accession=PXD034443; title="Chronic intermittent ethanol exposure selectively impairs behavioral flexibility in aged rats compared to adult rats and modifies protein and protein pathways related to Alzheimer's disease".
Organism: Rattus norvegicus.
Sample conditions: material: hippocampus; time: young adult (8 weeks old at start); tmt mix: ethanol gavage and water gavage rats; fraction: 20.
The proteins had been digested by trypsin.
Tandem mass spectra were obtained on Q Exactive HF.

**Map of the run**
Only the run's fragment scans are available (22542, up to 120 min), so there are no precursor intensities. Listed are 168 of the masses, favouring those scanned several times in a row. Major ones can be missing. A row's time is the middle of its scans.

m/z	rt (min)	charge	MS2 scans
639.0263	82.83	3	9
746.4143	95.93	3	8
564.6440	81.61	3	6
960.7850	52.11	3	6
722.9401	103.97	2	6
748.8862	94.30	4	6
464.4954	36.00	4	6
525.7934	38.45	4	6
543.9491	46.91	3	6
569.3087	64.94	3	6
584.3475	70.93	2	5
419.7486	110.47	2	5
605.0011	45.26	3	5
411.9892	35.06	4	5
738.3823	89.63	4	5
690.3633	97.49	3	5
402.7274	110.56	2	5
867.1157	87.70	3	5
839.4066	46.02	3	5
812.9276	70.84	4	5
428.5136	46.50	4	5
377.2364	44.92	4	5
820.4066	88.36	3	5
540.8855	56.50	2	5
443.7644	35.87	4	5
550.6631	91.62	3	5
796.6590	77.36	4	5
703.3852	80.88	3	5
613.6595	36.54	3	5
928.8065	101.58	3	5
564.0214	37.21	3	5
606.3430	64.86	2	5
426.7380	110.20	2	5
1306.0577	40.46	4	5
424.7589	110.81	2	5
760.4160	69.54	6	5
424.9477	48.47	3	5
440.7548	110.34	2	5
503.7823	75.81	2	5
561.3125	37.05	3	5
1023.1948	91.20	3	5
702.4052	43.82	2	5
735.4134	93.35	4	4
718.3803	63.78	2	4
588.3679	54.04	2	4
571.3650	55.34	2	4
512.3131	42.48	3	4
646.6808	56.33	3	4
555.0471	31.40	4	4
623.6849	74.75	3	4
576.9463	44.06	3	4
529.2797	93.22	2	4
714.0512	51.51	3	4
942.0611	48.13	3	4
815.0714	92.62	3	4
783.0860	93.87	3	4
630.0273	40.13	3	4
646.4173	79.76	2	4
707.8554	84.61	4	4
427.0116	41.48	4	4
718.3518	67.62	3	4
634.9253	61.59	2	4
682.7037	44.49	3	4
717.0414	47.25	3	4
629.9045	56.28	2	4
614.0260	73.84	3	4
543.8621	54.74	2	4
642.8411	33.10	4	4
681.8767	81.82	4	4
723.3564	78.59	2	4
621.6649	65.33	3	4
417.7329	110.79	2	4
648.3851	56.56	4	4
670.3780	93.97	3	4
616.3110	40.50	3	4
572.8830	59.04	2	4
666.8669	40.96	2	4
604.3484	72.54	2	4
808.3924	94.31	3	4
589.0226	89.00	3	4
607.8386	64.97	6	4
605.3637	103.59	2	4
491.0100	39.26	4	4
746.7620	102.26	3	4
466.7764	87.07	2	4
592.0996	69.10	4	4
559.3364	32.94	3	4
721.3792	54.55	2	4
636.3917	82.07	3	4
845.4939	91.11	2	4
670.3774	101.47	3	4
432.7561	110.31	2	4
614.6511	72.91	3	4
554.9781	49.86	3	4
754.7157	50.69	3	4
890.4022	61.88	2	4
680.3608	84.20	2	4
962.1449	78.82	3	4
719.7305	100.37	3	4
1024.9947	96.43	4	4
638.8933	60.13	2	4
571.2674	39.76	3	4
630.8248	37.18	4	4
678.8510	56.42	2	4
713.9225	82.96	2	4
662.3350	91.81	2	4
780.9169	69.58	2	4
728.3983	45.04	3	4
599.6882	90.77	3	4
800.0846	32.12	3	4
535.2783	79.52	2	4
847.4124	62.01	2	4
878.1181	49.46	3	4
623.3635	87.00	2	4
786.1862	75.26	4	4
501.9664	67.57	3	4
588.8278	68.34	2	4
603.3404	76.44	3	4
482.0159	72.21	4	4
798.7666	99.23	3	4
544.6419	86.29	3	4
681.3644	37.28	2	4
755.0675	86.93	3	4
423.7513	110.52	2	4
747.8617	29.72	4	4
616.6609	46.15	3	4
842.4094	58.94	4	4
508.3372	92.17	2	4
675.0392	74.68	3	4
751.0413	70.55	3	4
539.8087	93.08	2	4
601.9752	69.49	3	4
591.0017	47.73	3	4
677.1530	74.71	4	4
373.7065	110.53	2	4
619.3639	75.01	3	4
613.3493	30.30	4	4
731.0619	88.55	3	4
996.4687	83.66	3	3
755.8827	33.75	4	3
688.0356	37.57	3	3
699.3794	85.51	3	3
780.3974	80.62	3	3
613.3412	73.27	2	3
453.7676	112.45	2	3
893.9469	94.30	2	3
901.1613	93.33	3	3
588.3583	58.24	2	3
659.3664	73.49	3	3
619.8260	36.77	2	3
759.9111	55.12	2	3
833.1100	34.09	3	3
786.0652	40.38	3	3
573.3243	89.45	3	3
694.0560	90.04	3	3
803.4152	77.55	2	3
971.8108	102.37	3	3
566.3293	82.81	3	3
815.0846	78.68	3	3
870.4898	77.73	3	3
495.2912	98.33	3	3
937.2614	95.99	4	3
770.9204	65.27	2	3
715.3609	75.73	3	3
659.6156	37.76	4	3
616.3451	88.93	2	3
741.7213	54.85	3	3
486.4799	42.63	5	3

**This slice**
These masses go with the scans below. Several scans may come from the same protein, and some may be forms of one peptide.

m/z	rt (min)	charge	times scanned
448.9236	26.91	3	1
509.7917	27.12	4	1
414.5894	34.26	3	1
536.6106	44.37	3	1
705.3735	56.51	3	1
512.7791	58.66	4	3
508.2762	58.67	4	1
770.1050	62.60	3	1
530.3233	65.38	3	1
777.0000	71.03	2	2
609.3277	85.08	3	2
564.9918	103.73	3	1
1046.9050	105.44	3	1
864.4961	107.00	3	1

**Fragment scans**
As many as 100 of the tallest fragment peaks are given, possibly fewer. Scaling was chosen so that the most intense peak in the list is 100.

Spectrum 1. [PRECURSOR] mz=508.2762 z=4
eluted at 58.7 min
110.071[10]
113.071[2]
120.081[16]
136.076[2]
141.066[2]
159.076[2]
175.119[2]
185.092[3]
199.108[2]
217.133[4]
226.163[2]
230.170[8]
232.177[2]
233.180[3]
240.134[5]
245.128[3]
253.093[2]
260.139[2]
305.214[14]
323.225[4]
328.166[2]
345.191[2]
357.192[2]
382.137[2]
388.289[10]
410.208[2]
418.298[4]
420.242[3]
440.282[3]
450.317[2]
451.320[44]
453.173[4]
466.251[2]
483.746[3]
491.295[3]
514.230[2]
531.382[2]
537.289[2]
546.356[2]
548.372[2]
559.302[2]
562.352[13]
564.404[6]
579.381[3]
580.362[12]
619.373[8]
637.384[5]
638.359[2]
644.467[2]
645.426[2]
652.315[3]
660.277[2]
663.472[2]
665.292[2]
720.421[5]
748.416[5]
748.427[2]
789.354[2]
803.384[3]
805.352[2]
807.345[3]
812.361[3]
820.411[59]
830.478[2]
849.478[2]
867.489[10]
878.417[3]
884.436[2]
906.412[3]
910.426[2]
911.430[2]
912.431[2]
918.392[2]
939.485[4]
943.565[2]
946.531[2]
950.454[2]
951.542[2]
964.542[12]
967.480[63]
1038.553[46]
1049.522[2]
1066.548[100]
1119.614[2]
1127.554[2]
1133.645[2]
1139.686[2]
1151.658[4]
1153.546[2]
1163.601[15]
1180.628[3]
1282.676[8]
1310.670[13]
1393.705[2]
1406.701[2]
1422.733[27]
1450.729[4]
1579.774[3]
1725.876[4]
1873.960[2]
Best hit: [TMTpro]-DREDFVPFT[Dehydrated]GEK[TMTpro]
Est. probability: 90%
Competing matches: none found
Source protein: Tropomodulin-2 (Tmod2, P70566)
Matched peaks:
113.071	internal T[Dehydrated]G-CO
120.081	immonium F
141.066	internal T[Dehydrated]G
217.133	internal PF-CO
226.163	y1^2
245.128	internal PF
305.214	intact tag
328.166	internal PFT[Dehydrated]
420.242	b1
451.320	y1
514.230	internal PFT[Dehydrated]GE
562.352	y2-H2O
580.362	y2
619.373	y3-H2O
637.384	y3
720.421	y4
803.384	b4-NH3
820.411	b4
849.478	y5-H2O
867.489	y5
939.485	a5
946.531	y6-H2O
950.454	b5-NH3
964.542	y6
967.480	b5
1038.553	a6
1049.522	b6-NH3
1066.548	b6
1163.601	b7
1282.676	a8
1310.670	b8
1393.705	b9
1422.733	a10
1450.729	b10
1579.774	b11

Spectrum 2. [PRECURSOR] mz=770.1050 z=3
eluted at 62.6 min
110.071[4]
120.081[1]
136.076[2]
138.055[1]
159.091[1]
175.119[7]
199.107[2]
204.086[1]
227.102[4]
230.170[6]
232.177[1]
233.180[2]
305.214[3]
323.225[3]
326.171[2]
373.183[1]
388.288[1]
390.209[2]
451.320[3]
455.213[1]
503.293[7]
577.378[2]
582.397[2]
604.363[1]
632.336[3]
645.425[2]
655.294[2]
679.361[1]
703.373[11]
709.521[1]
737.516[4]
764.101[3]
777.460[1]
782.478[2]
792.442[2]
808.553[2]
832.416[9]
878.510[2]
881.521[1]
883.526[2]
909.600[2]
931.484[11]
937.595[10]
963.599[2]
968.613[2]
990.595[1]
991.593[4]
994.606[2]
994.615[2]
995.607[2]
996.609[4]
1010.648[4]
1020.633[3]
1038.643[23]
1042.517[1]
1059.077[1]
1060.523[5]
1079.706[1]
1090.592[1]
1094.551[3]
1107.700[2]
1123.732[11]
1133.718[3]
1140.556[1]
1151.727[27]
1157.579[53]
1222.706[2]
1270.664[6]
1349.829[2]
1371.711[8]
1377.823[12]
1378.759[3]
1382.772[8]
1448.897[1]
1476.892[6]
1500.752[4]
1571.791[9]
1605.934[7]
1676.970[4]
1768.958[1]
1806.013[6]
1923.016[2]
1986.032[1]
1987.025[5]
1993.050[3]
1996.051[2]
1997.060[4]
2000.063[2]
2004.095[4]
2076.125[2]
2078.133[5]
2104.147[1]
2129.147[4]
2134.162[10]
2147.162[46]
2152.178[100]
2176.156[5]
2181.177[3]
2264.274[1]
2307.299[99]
Best hit: [TMTpro]-K[TMTpro]AETLPEVEAELSQR
Est. probability: 99%
Competing matches: none found
Source protein: Liprin-alpha-4 (Ppfia4, Q91Z80)
Matched peaks:
175.119	y1
305.214	intact tag
326.171	internal PEV
373.183	y3-NH3
390.209	y3
455.213	internal PEVE
503.293	y4
632.336	y5
655.294	internal PEVEAE
703.373	y6
709.521	a1
737.516	b1
764.101	precursor-H2O^3
808.553	b2
832.416	y7
909.600	a3
931.484	y8
937.595	b3
1010.648	a4
1020.633	b4-H2O
1038.643	b4
1042.517	y9-H2O
1059.077	b14-NH3^2
1060.523	y9
1123.732	a5
1133.718	b5-H2O
1140.556	y10-NH3
1151.727	b5
1157.579	y10
1270.664	y11
1349.829	a7
1371.711	y12
1377.823	b7
1448.897	a8
1476.892	b8
1500.752	y13
1571.791	y14
1605.934	b9
1676.970	b10
1806.013	b11

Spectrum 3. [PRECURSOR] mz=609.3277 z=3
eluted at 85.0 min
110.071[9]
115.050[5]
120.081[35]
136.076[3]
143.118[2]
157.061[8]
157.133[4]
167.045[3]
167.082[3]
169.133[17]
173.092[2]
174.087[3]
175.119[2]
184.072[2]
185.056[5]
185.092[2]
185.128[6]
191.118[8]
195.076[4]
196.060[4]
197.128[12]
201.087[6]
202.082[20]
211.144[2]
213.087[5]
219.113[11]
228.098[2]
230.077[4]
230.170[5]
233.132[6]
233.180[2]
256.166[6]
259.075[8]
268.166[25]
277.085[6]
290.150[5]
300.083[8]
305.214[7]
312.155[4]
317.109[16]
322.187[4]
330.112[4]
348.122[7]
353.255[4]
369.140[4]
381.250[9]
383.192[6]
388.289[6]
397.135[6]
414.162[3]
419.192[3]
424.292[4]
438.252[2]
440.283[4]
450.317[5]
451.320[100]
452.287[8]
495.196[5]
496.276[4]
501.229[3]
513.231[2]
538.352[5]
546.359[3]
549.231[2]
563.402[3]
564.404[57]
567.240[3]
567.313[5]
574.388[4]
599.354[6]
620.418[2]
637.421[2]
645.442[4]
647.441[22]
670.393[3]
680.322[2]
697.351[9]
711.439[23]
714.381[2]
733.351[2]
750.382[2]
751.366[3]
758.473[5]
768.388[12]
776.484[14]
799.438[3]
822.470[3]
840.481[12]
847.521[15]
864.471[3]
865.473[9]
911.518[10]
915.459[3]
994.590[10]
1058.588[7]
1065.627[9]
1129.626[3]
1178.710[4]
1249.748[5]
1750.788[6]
Best hit: SNDPVALAFAEM[Oxidation]LK[TMTpro]
Est. probability: 99%
Competing matches: none found
Source protein: Tropomodulin-2 (Tmod2, P70566)
Matched peaks:
120.081	immonium F
157.133	internal AL-CO
169.133	internal PV-CO
173.092	internal AE-CO
174.087	a2
184.072	b2-H2O
185.056	b2-NH3
185.092	internal DP-CO
185.128	internal AL
191.118	internal AF-CO
197.128	internal PV
201.087	internal AE
202.082	b2
213.087	internal DP
219.113	internal AF
230.077	internal ND
256.166	internal ALA
259.075	internal EM[Oxidation]-H2O
268.166	internal PVA
277.085	internal EM[Oxidation]
290.150	internal AFA
300.083	b3-NH3
305.214	intact tag
312.155	internal DPV
317.109	b3
330.112	internal AEM[Oxidation]-H2O
348.122	internal AEM[Oxidation]
381.250	internal PVAL
383.192	internal DPVA
397.135	b4-NH3
414.162	b4
419.192	internal AFAE
451.320	y1
452.287	internal PVALA
513.231	b5
564.404	y2
567.240	b6-NH3
599.354	internal PVALAF
647.441	y3-CH4SO
680.322	b7-NH3
697.351	b7
711.439	y3
750.382	b8-H2O
751.366	b8-NH3
768.388	b8
776.484	y4-CH4SO
822.470	y4-H2O
840.481	y4
847.521	y5-CH4SO
911.518	y5
915.459	b9
994.590	y6-CH4SO
1058.588	y6
1065.627	y7-CH4SO
1129.626	y7
1178.710	y8-CH4SO
1249.748	y9-CH4SO

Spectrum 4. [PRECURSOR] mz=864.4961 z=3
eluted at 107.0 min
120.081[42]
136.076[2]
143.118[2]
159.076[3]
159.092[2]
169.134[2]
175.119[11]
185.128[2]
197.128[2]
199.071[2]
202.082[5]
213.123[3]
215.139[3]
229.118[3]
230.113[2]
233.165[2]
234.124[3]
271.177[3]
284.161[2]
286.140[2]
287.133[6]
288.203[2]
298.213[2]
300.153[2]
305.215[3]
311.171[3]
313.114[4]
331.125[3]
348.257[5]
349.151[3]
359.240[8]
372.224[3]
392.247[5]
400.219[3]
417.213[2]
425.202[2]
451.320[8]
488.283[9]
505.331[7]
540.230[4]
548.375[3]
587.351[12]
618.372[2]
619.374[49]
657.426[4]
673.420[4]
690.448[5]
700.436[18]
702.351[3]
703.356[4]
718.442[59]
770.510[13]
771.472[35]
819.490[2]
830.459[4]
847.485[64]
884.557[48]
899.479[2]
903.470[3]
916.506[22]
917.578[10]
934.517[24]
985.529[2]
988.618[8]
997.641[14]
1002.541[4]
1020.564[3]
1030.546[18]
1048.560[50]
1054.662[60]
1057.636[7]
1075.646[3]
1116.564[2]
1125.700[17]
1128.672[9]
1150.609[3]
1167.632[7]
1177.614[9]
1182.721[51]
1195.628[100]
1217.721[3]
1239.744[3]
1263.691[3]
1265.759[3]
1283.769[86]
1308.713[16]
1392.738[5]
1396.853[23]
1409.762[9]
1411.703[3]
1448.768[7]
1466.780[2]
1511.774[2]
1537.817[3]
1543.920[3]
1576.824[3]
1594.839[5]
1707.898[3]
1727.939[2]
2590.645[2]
Best hit: [TMTpro]-SLNVESNFITGAGILALVEALR
Est. probability: 99%
Competing matches: none found
Source protein: Tropomodulin-2 (Tmod2, P70566)
Matched peaks:
120.081	immonium F
159.076	internal TG
175.119	y1
185.128	internal LA
197.128	internal IT-H2O
202.082	internal SN
215.139	internal IT
229.118	internal VE
230.113	internal TGA
271.177	y2-NH3
287.133	internal TGAG
288.203	y2
298.213	internal ILA
300.153	internal VEA
305.215	intact tag
313.114	internal ESN-H2O
331.125	internal ESN
349.151	internal SNF
359.240	y3
392.247	b1
488.283	y4
505.331	b2
587.351	y5
619.374	b3
690.448	a4
700.436	y6
718.442	b4
771.472	y7
819.490	a5
830.459	b5-NH3
847.485	b5
884.557	y8
916.506	b6-H2O
934.517	b6
997.641	y9
1020.564	a7
1030.546	b7-H2O
1048.560	b7
1054.662	y10
1125.700	y11
1167.632	a8
1177.614	b8-H2O
1182.721	y12
1195.628	b8
1265.759	y13-H2O
1283.769	y13
1308.713	b9
1392.738	b10-NH3
1396.853	y14
1409.762	b10
1448.768	b11-H2O
1466.780	b11
1537.817	b12
1543.920	y15
1576.824	b13-H2O
1594.839	b13

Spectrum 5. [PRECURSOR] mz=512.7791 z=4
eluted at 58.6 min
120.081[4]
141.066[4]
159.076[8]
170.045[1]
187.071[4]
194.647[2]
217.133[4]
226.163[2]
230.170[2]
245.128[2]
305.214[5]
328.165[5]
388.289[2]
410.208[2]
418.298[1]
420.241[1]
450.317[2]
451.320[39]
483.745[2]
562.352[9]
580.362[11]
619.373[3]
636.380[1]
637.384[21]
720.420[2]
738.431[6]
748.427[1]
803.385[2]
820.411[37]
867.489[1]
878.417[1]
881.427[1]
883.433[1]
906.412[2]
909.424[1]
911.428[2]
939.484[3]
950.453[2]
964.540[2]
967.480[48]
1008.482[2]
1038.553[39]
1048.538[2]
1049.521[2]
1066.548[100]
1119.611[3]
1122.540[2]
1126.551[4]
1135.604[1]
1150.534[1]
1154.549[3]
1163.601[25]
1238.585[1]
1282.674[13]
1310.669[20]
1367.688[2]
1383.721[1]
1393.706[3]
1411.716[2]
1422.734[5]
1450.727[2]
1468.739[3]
Against scan 1, this peptide measures about 18.01 Da heavier. The peaks in common include that scan's b5, b6, b7, b8, y1, y1^2, y2 and y3. Moved by the same mass: scan 1's b9 to 1411.716, b10 to 1468.739, y4 to 738.431.
Best hit: [TMTpro]-DREDFVPFTGEK[TMTpro]
Est. probability: 99%
Competing matches: none found
Source protein: Tropomodulin-2 (Tmod2, P70566)
Matched peaks:
120.081	immonium F
141.066	internal TG-H2O
159.076	internal TG
187.071	internal GE
217.133	internal PF-CO
226.163	y1^2
245.128	internal PF
305.214	intact tag
420.241	b1
451.320	y1
562.352	y2-H2O
580.362	y2
619.373	y3-H2O
637.384	y3
720.420	y4-H2O
738.431	y4
803.385	b4-NH3
820.411	b4
867.489	y5-H2O
939.484	a5
950.453	b5-NH3
964.540	y6-H2O
967.480	b5
1038.553	a6
1048.538	b6-H2O
1049.521	b6-NH3
1066.548	b6
1135.604	a7
1163.601	b7
1282.674	a8
1310.669	b8
1383.721	a9
1393.706	b9-H2O
1411.716	b9
1450.727	b10-H2O
1468.739	b10

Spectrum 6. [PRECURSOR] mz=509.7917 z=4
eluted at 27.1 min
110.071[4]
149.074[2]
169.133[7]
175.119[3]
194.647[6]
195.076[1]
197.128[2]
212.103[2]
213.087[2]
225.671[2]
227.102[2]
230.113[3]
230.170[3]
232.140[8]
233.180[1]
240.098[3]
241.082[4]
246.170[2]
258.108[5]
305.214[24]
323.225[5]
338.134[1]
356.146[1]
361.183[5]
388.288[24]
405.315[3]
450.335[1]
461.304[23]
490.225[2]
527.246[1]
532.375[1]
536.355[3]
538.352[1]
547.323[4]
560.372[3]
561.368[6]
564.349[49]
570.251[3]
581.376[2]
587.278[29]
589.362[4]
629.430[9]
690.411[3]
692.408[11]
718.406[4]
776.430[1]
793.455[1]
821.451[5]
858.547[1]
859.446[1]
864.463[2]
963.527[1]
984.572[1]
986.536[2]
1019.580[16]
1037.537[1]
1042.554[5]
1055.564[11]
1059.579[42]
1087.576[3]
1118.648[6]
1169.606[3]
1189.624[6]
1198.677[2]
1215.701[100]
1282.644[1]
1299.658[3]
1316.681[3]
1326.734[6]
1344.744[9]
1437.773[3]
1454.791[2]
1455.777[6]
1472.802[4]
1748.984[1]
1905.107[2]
Best hit: no peptide assigned

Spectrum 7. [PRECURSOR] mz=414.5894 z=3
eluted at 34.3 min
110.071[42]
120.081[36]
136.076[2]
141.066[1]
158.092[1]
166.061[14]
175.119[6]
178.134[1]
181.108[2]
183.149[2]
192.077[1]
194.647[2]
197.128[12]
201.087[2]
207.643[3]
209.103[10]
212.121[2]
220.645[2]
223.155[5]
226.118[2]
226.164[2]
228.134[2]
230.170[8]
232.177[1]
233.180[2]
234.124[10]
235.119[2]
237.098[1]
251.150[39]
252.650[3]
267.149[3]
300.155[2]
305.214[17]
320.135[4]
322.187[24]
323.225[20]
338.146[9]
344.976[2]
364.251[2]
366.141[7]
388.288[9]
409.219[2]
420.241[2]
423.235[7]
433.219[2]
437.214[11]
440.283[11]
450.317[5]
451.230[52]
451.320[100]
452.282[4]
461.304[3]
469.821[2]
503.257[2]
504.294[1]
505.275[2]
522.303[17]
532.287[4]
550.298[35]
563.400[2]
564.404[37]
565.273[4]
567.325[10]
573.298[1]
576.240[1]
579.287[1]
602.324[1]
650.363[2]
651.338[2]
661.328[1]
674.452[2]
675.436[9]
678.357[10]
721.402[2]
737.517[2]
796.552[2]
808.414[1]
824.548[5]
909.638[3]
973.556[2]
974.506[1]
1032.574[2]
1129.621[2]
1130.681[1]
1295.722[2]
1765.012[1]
Best hit: IHAEVQLK[TMTpro]
Est. probability: 99%
Competing matches: none found
Source protein: WASH complex subunit 4 (Washc4, A0ABK0LHS6)
Matched peaks:
110.071	immonium H
181.108	internal HA-CO
201.087	internal AE
209.103	internal HA
223.155	a2
226.118	b4^2
226.164	y1^2
228.134	internal VQ
251.150	b2
300.155	internal AEV
305.214	intact tag
320.135	internal HAE-H2O
322.187	b3
338.146	internal HAE
423.235	a4
433.219	b4-H2O
437.214	internal HAEV
451.230	b4
451.320	y1
522.303	a5
532.287	b5-H2O
550.298	b5
564.404	y2
650.363	a6
661.328	b6-NH3
674.452	y3-H2O
675.436	y3-NH3
678.357	b6

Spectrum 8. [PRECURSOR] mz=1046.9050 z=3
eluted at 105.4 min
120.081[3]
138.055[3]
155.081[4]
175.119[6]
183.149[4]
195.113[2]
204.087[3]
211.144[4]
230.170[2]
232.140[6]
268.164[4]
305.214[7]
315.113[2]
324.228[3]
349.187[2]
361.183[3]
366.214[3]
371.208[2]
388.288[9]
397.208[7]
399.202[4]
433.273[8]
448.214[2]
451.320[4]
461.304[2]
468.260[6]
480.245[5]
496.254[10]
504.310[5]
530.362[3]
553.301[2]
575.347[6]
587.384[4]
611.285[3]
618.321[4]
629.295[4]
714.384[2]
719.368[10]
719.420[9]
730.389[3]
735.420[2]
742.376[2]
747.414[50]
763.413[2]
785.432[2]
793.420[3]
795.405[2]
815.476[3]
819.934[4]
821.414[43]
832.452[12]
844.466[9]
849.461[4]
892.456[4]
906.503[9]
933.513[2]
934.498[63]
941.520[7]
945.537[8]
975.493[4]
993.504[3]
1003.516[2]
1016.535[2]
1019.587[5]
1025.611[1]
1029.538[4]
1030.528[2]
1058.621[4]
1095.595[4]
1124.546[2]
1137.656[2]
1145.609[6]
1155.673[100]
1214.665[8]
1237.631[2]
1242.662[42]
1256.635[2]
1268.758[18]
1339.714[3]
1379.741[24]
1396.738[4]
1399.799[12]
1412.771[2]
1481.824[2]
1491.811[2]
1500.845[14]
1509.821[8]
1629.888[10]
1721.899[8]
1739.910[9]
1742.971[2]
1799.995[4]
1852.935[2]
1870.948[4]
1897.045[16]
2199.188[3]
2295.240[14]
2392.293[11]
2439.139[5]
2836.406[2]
Best hit: C[Carbamidomethyl]GPK[TMTpro]PPPGFPGLETMLPLLLTAVSEGR
Est. probability: 99%
Competing matches: none found
Source protein: Multifunctional protein CAD (Cad, A0A8I5ZMM2)
Matched peaks:
120.081	immonium F
155.081	internal GP
175.119	y1
183.149	internal LP-CO
195.113	internal PP
211.144	internal LP
232.140	y2
268.164	internal PGL
305.214	intact tag
315.113	b3
324.228	internal LPL
349.187	internal PPPG
361.183	y3
397.208	internal PGLE
399.202	internal PPGF
448.214	y4
496.254	internal PPPGF
530.362	internal PK[TMTpro]
587.384	internal GPK[TMTpro]
618.321	y6
629.295	internal PGLETM
719.368	y7
719.420	a4
730.389	b4-NH3
747.414	b4
819.934	b13^2
832.452	y8
844.466	b5
941.520	b6
945.537	y9
1058.621	y10
1095.595	b8
1137.656	y11-H2O
1145.609	b19-NH3^2
1155.673	y11
1214.665	a9
1242.662	b9
1268.758	y12
1339.714	b10
1396.738	b11
1399.799	y13
1481.824	a12
1491.811	b12-H2O
1500.845	y14
1509.821	b12
1629.888	y15
1721.899	b14-H2O
1739.910	b14
1742.971	y16
1799.995	y17
1852.935	b15-H2O
1870.948	b15
1897.045	y18
2295.240	y22
2392.293	y23

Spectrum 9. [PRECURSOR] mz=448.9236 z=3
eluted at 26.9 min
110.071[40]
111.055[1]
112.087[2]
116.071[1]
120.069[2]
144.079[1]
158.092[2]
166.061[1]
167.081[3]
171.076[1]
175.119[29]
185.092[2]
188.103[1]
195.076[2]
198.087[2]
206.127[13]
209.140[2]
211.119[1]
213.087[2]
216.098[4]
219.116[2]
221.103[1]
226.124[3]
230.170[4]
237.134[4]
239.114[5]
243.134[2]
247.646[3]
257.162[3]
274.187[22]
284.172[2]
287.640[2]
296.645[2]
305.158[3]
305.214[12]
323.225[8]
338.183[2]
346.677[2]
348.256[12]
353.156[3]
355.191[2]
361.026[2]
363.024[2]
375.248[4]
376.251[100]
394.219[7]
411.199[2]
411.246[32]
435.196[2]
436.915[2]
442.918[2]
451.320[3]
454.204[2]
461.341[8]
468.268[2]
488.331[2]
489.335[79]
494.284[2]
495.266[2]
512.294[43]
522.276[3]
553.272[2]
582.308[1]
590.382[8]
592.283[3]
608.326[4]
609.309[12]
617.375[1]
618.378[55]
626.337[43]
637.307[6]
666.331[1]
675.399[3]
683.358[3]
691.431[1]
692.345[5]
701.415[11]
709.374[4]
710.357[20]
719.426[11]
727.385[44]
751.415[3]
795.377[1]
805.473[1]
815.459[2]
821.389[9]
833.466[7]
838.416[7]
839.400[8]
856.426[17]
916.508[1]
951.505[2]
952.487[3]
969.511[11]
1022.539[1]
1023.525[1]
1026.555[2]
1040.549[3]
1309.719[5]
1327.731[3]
Best hit: [TMTpro]-ALETNTHVR
Est. probability: 99%
Competing matches: none found
Source protein: Tropomodulin-2 (Tmod2, P70566)
Matched peaks:
110.071	immonium H
112.087	immonium R-NH3
158.092	y1-NH3
175.119	y1
188.103	internal TN-CO
198.087	internal TN-H2O
206.127	y3^2
209.140	internal HV-CO
211.119	internal TH-CO
216.098	internal TN
221.103	internal TH-H2O
237.134	internal HV
239.114	internal TH
243.134	y6^3
247.646	y4-H2O^2
257.162	y2-NH3
274.187	y2
305.158	y5-NH3^2
305.214	intact tag
338.183	internal THV
348.256	a1
353.156	internal NTH
355.191	y6-H2O^2
376.251	b1
394.219	y3-NH3
411.246	y3
442.918	precursor-H2O^3
454.204	internal TNTH
461.341	a2
489.335	b2
494.284	y4-H2O
495.266	y4-NH3
512.294	y4
590.382	a3
608.326	y5-H2O
609.309	y5-NH3
618.378	b3
626.337	y5
691.431	a4
701.415	b4-H2O
709.374	y6-H2O
710.357	y6-NH3
719.426	b4
727.385	y6
805.473	a5
815.459	b5-H2O
833.466	b5
838.416	y7-H2O
839.400	y7-NH3
856.426	y7
916.508	b6-H2O
951.505	y8-H2O
952.487	y8-NH3
969.511	y8

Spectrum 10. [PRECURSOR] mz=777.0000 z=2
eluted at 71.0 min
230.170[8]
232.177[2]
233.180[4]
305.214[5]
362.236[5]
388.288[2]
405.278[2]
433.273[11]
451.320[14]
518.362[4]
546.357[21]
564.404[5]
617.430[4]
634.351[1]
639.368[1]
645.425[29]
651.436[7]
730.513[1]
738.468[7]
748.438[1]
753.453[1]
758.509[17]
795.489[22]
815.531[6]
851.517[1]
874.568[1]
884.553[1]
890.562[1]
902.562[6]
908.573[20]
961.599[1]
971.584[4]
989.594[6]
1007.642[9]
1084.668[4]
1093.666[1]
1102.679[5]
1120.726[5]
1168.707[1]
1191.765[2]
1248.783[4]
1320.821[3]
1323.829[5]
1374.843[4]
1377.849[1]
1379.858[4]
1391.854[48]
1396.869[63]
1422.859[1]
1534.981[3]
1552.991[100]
Best hit: [TMTpro]-GALVLGSSLK[TMTpro]
Est. probability: 99%
Competing matches: none found
Source protein: Glycogenin-1 (Gyg1, O08730)
Matched peaks:
305.214	intact tag
362.236	b1
405.278	a2
433.273	b2
451.320	y1
518.362	a3
546.357	b3
564.404	y2
617.430	a4
645.425	b4
651.436	y3
730.513	a5
738.468	y4
758.509	b5
795.489	y5
815.531	b6
874.568	a7
884.553	b7-H2O
890.562	y6-H2O
902.562	b7
908.573	y6
961.599	a8
971.584	b8-H2O
989.594	b8
1007.642	y7
1084.668	b9-H2O
1102.679	b9
1120.726	y8
1191.765	y9
1552.991	precursor

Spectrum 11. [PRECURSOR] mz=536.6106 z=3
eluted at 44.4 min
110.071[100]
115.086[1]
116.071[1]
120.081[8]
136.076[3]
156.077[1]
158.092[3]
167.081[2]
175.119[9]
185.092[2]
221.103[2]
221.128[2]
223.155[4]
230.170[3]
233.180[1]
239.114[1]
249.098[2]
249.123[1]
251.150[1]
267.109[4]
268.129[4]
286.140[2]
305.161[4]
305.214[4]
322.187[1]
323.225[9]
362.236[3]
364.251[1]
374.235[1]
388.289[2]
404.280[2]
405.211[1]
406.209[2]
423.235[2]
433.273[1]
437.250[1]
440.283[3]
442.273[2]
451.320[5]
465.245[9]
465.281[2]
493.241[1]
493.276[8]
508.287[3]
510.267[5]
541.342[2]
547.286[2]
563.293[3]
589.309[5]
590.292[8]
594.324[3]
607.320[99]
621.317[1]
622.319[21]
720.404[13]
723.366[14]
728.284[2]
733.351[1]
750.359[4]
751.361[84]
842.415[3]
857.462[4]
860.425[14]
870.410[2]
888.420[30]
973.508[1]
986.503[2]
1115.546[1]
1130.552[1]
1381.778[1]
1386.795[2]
Best hit: [TMTpro]-GMEEHIPSTFR
Est. probability: 99%
Competing matches: none found
Source protein: N-acetyltransferase 8F1 (Nat8f1, Q9QXT4)
Matched peaks:
110.071	immonium H
120.081	immonium F
158.092	y1-NH3
167.081	internal PS-H2O
175.119	y1
185.092	internal PS
221.128	internal TF-CO
223.155	internal HI-CO
239.114	internal EH-CO
249.098	internal EH-H2O
249.123	internal TF
251.150	internal HI
267.109	internal EH
268.129	internal PST-H2O
286.140	internal PST
305.161	y2-NH3
305.214	intact tag
322.187	y2
362.236	b1
406.209	y3-NH3
423.235	y3
465.281	a2
493.241	y4-NH3
493.276	b2
510.267	y4
589.309	y5-H2O
590.292	y5-NH3
594.324	a3
607.320	y5
622.319	b3
720.404	y6
723.366	a4
733.351	b4-H2O
751.361	b4
857.462	y7
860.425	a5
870.410	b5-H2O
888.420	b5
986.503	y8
1115.546	y9

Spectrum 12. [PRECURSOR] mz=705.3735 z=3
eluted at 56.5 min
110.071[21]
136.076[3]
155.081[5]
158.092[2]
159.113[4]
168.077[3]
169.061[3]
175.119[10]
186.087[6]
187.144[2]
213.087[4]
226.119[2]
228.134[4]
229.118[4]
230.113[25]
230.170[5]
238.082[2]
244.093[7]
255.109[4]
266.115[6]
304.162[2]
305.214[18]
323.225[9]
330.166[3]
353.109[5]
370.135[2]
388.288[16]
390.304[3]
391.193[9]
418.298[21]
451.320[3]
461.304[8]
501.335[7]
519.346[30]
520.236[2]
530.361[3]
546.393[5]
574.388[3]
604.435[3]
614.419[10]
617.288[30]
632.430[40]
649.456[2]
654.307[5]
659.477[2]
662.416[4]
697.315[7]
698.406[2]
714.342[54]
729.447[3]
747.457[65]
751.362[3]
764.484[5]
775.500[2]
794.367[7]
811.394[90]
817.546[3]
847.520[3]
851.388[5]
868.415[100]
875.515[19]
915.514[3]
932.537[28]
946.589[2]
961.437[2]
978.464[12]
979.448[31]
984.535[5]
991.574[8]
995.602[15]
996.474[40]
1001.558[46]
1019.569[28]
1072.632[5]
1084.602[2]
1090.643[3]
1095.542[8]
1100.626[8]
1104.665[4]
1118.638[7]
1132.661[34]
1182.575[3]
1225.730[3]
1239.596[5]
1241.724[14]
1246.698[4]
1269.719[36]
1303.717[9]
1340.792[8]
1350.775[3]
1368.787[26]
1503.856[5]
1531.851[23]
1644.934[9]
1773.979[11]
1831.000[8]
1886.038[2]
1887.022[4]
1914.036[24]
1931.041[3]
Best hit: [TMTpro]-LTLDQGSVQGPPPESER
Est. probability: 99%
Competing matches: none found
Source protein: Gamma-tubulin complex component (Tubgcp2, A6HXD6)
Matched peaks:
155.081	internal GP
158.092	y1-NH3
175.119	y1
186.087	internal QG
228.134	internal VQ
229.118	internal LD
244.093	internal DQ
304.162	y2
305.214	intact tag
330.166	internal TLD
390.304	a1
391.193	y3
418.298	b1
501.335	b2-H2O
519.346	b2
520.236	y4
604.435	a3
614.419	b3-H2O
617.288	y5
632.430	b3
697.315	y6-NH3
714.342	y6
729.447	b4-H2O
747.457	b4
794.367	y7-NH3
811.394	y7
847.520	a5
851.388	y8-NH3
868.415	y8
875.515	b5
915.514	b6-NH3
932.537	b6
978.464	y9-H2O
979.448	y9-NH3
991.574	a7
996.474	y9
1001.558	b7-H2O
1019.569	b7
1090.643	a8
1095.542	y10
1100.626	b8-H2O
1118.638	b8
1182.575	y11
1239.596	y12
1246.698	b9
1303.717	b10

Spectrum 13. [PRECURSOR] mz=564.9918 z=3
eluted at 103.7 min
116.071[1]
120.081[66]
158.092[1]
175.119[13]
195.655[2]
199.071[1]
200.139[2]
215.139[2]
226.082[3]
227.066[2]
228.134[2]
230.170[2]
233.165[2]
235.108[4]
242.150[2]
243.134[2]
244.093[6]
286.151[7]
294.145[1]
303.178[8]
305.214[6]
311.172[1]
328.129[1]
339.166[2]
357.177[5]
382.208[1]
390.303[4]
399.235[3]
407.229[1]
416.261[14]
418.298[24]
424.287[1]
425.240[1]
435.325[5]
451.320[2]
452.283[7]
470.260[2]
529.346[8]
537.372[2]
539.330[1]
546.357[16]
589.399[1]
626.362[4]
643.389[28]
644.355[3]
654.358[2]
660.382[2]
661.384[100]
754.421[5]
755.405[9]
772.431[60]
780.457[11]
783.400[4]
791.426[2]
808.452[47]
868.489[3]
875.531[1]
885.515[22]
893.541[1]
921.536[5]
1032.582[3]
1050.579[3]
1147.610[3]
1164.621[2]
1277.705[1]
Best hit: [TMTpro]-LQDFIENLLQR
Est. probability: 99%
Competing matches: none found
Source protein: Protein ZNF365 (Znf365, Q5PQS2)
Matched peaks:
120.081	immonium F
158.092	y1-NH3
175.119	y1
200.139	internal NL-CO
215.139	internal IE-CO
228.134	internal NL
242.150	internal LQ
243.134	internal IE
244.093	internal QD
286.151	y2-NH3
303.178	y2
305.214	intact tag
339.166	internal IEN-H2O
357.177	internal IEN
390.303	a1
399.235	y3-NH3
416.261	y3
418.298	b1
470.260	internal IENL
529.346	y4
546.357	b2
626.362	y5-NH3
643.389	y5
644.355	b3-NH3
661.384	b3
754.421	y6-H2O
755.405	y6-NH3
772.431	y6
780.457	a4
791.426	b4-NH3
808.452	b4
868.489	y7-NH3
885.515	y7
893.541	a5
921.536	b5
1032.582	y8
1050.579	b6
1147.610	y9
1164.621	b7
1277.705	b8

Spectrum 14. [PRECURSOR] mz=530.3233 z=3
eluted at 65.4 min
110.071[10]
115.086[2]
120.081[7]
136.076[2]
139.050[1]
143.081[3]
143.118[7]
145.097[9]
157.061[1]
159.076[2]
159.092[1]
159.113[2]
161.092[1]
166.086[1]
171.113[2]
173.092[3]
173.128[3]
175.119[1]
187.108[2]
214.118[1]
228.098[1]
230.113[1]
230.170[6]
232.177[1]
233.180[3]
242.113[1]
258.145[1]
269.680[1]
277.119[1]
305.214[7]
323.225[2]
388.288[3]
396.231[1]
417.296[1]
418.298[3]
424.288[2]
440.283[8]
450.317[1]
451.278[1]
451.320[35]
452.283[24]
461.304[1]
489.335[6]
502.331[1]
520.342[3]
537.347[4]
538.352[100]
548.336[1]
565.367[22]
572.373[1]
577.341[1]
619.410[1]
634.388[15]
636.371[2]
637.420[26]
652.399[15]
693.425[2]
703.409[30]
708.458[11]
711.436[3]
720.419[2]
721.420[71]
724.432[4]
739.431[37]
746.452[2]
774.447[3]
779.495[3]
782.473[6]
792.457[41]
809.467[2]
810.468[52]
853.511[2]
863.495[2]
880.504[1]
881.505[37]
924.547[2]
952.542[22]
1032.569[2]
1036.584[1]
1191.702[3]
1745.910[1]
Best hit: [TMTpro]-FLSSAAAVSK[TMTpro]
Est. probability: 99%
Competing matches: none found
Source protein: Multifunctional protein CAD (Cad, A0A8I5ZMM2)
Matched peaks:
115.086	internal AA-CO
120.081	immonium F
143.081	internal AA
143.118	internal AV-CO
159.076	internal SA
159.113	internal VS-CO
171.113	internal AV
187.108	internal VS
214.118	internal AAA
230.113	internal SAA
258.145	internal AVS
269.680	y2^2
305.214	intact tag
424.288	a1
451.320	y1
452.283	b1
520.342	y2-H2O
538.352	y2
565.367	b2
619.410	y3-H2O
634.388	b3-H2O
637.420	y3
652.399	b3
708.458	y4
711.436	a4
721.420	b4-H2O
739.431	b4
779.495	y5
782.473	a5
792.457	b5-H2O
810.468	b5
853.511	a6
863.495	b6-H2O
881.505	b6
924.547	a7
952.542	b7

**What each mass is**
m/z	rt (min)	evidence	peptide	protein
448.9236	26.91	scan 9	[TMTpro]-ALETNTHVR	Tmod2
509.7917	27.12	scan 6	unlabelled	-
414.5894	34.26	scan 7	IHAEVQLK[TMTpro]	Washc4
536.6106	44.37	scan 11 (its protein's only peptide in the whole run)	[TMTpro]-GMEEHIPSTFR	Nat8f1 (rests on one peptide)
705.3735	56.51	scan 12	[TMTpro]-LTLDQGSVQGPPPESER	Tubgcp2
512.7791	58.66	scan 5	[TMTpro]-DREDFVPFTGEK[TMTpro]	Tmod2
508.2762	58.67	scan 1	[TMTpro]-DREDFVPFT[Dehydrated]GEK[TMTpro]	Tmod2
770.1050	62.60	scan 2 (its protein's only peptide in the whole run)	[TMTpro]-K[TMTpro]AETLPEVEAELSQR	Ppfia4 (rests on one peptide)
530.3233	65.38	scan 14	[TMTpro]-FLSSAAAVSK[TMTpro]	Cad
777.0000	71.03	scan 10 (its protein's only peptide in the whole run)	[TMTpro]-GALVLGSSLK[TMTpro]	Gyg1 (rests on one peptide)
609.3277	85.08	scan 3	SNDPVALAFAEM[Oxidation]LK[TMTpro]	Tmod2
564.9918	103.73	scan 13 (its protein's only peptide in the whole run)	[TMTpro]-LQDFIENLLQR	Znf365 (rests on one peptide)
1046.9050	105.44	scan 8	C[Carbamidomethyl]GPK[TMTpro]PPPGFPGLETMLPLLLTAVSEGR	Cad
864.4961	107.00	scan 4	[TMTpro]-SLNVESNFITGAGILALVEALR	Tmod2

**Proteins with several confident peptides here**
- Scans 1, 3, 4, 5 and 9: 4 peptides of Tropomodulin-2 (Tmod2, P70566). These scans cover residues 82-93, 221-229, 238-251 and 258-279 of its 351 residues.
- Scans 8 and 14: 2 peptides of Multifunctional protein CAD (Cad, A0A8I5ZMM2). These scans cover residues 1189-1198 and 1775-1801 of its 2321 residues.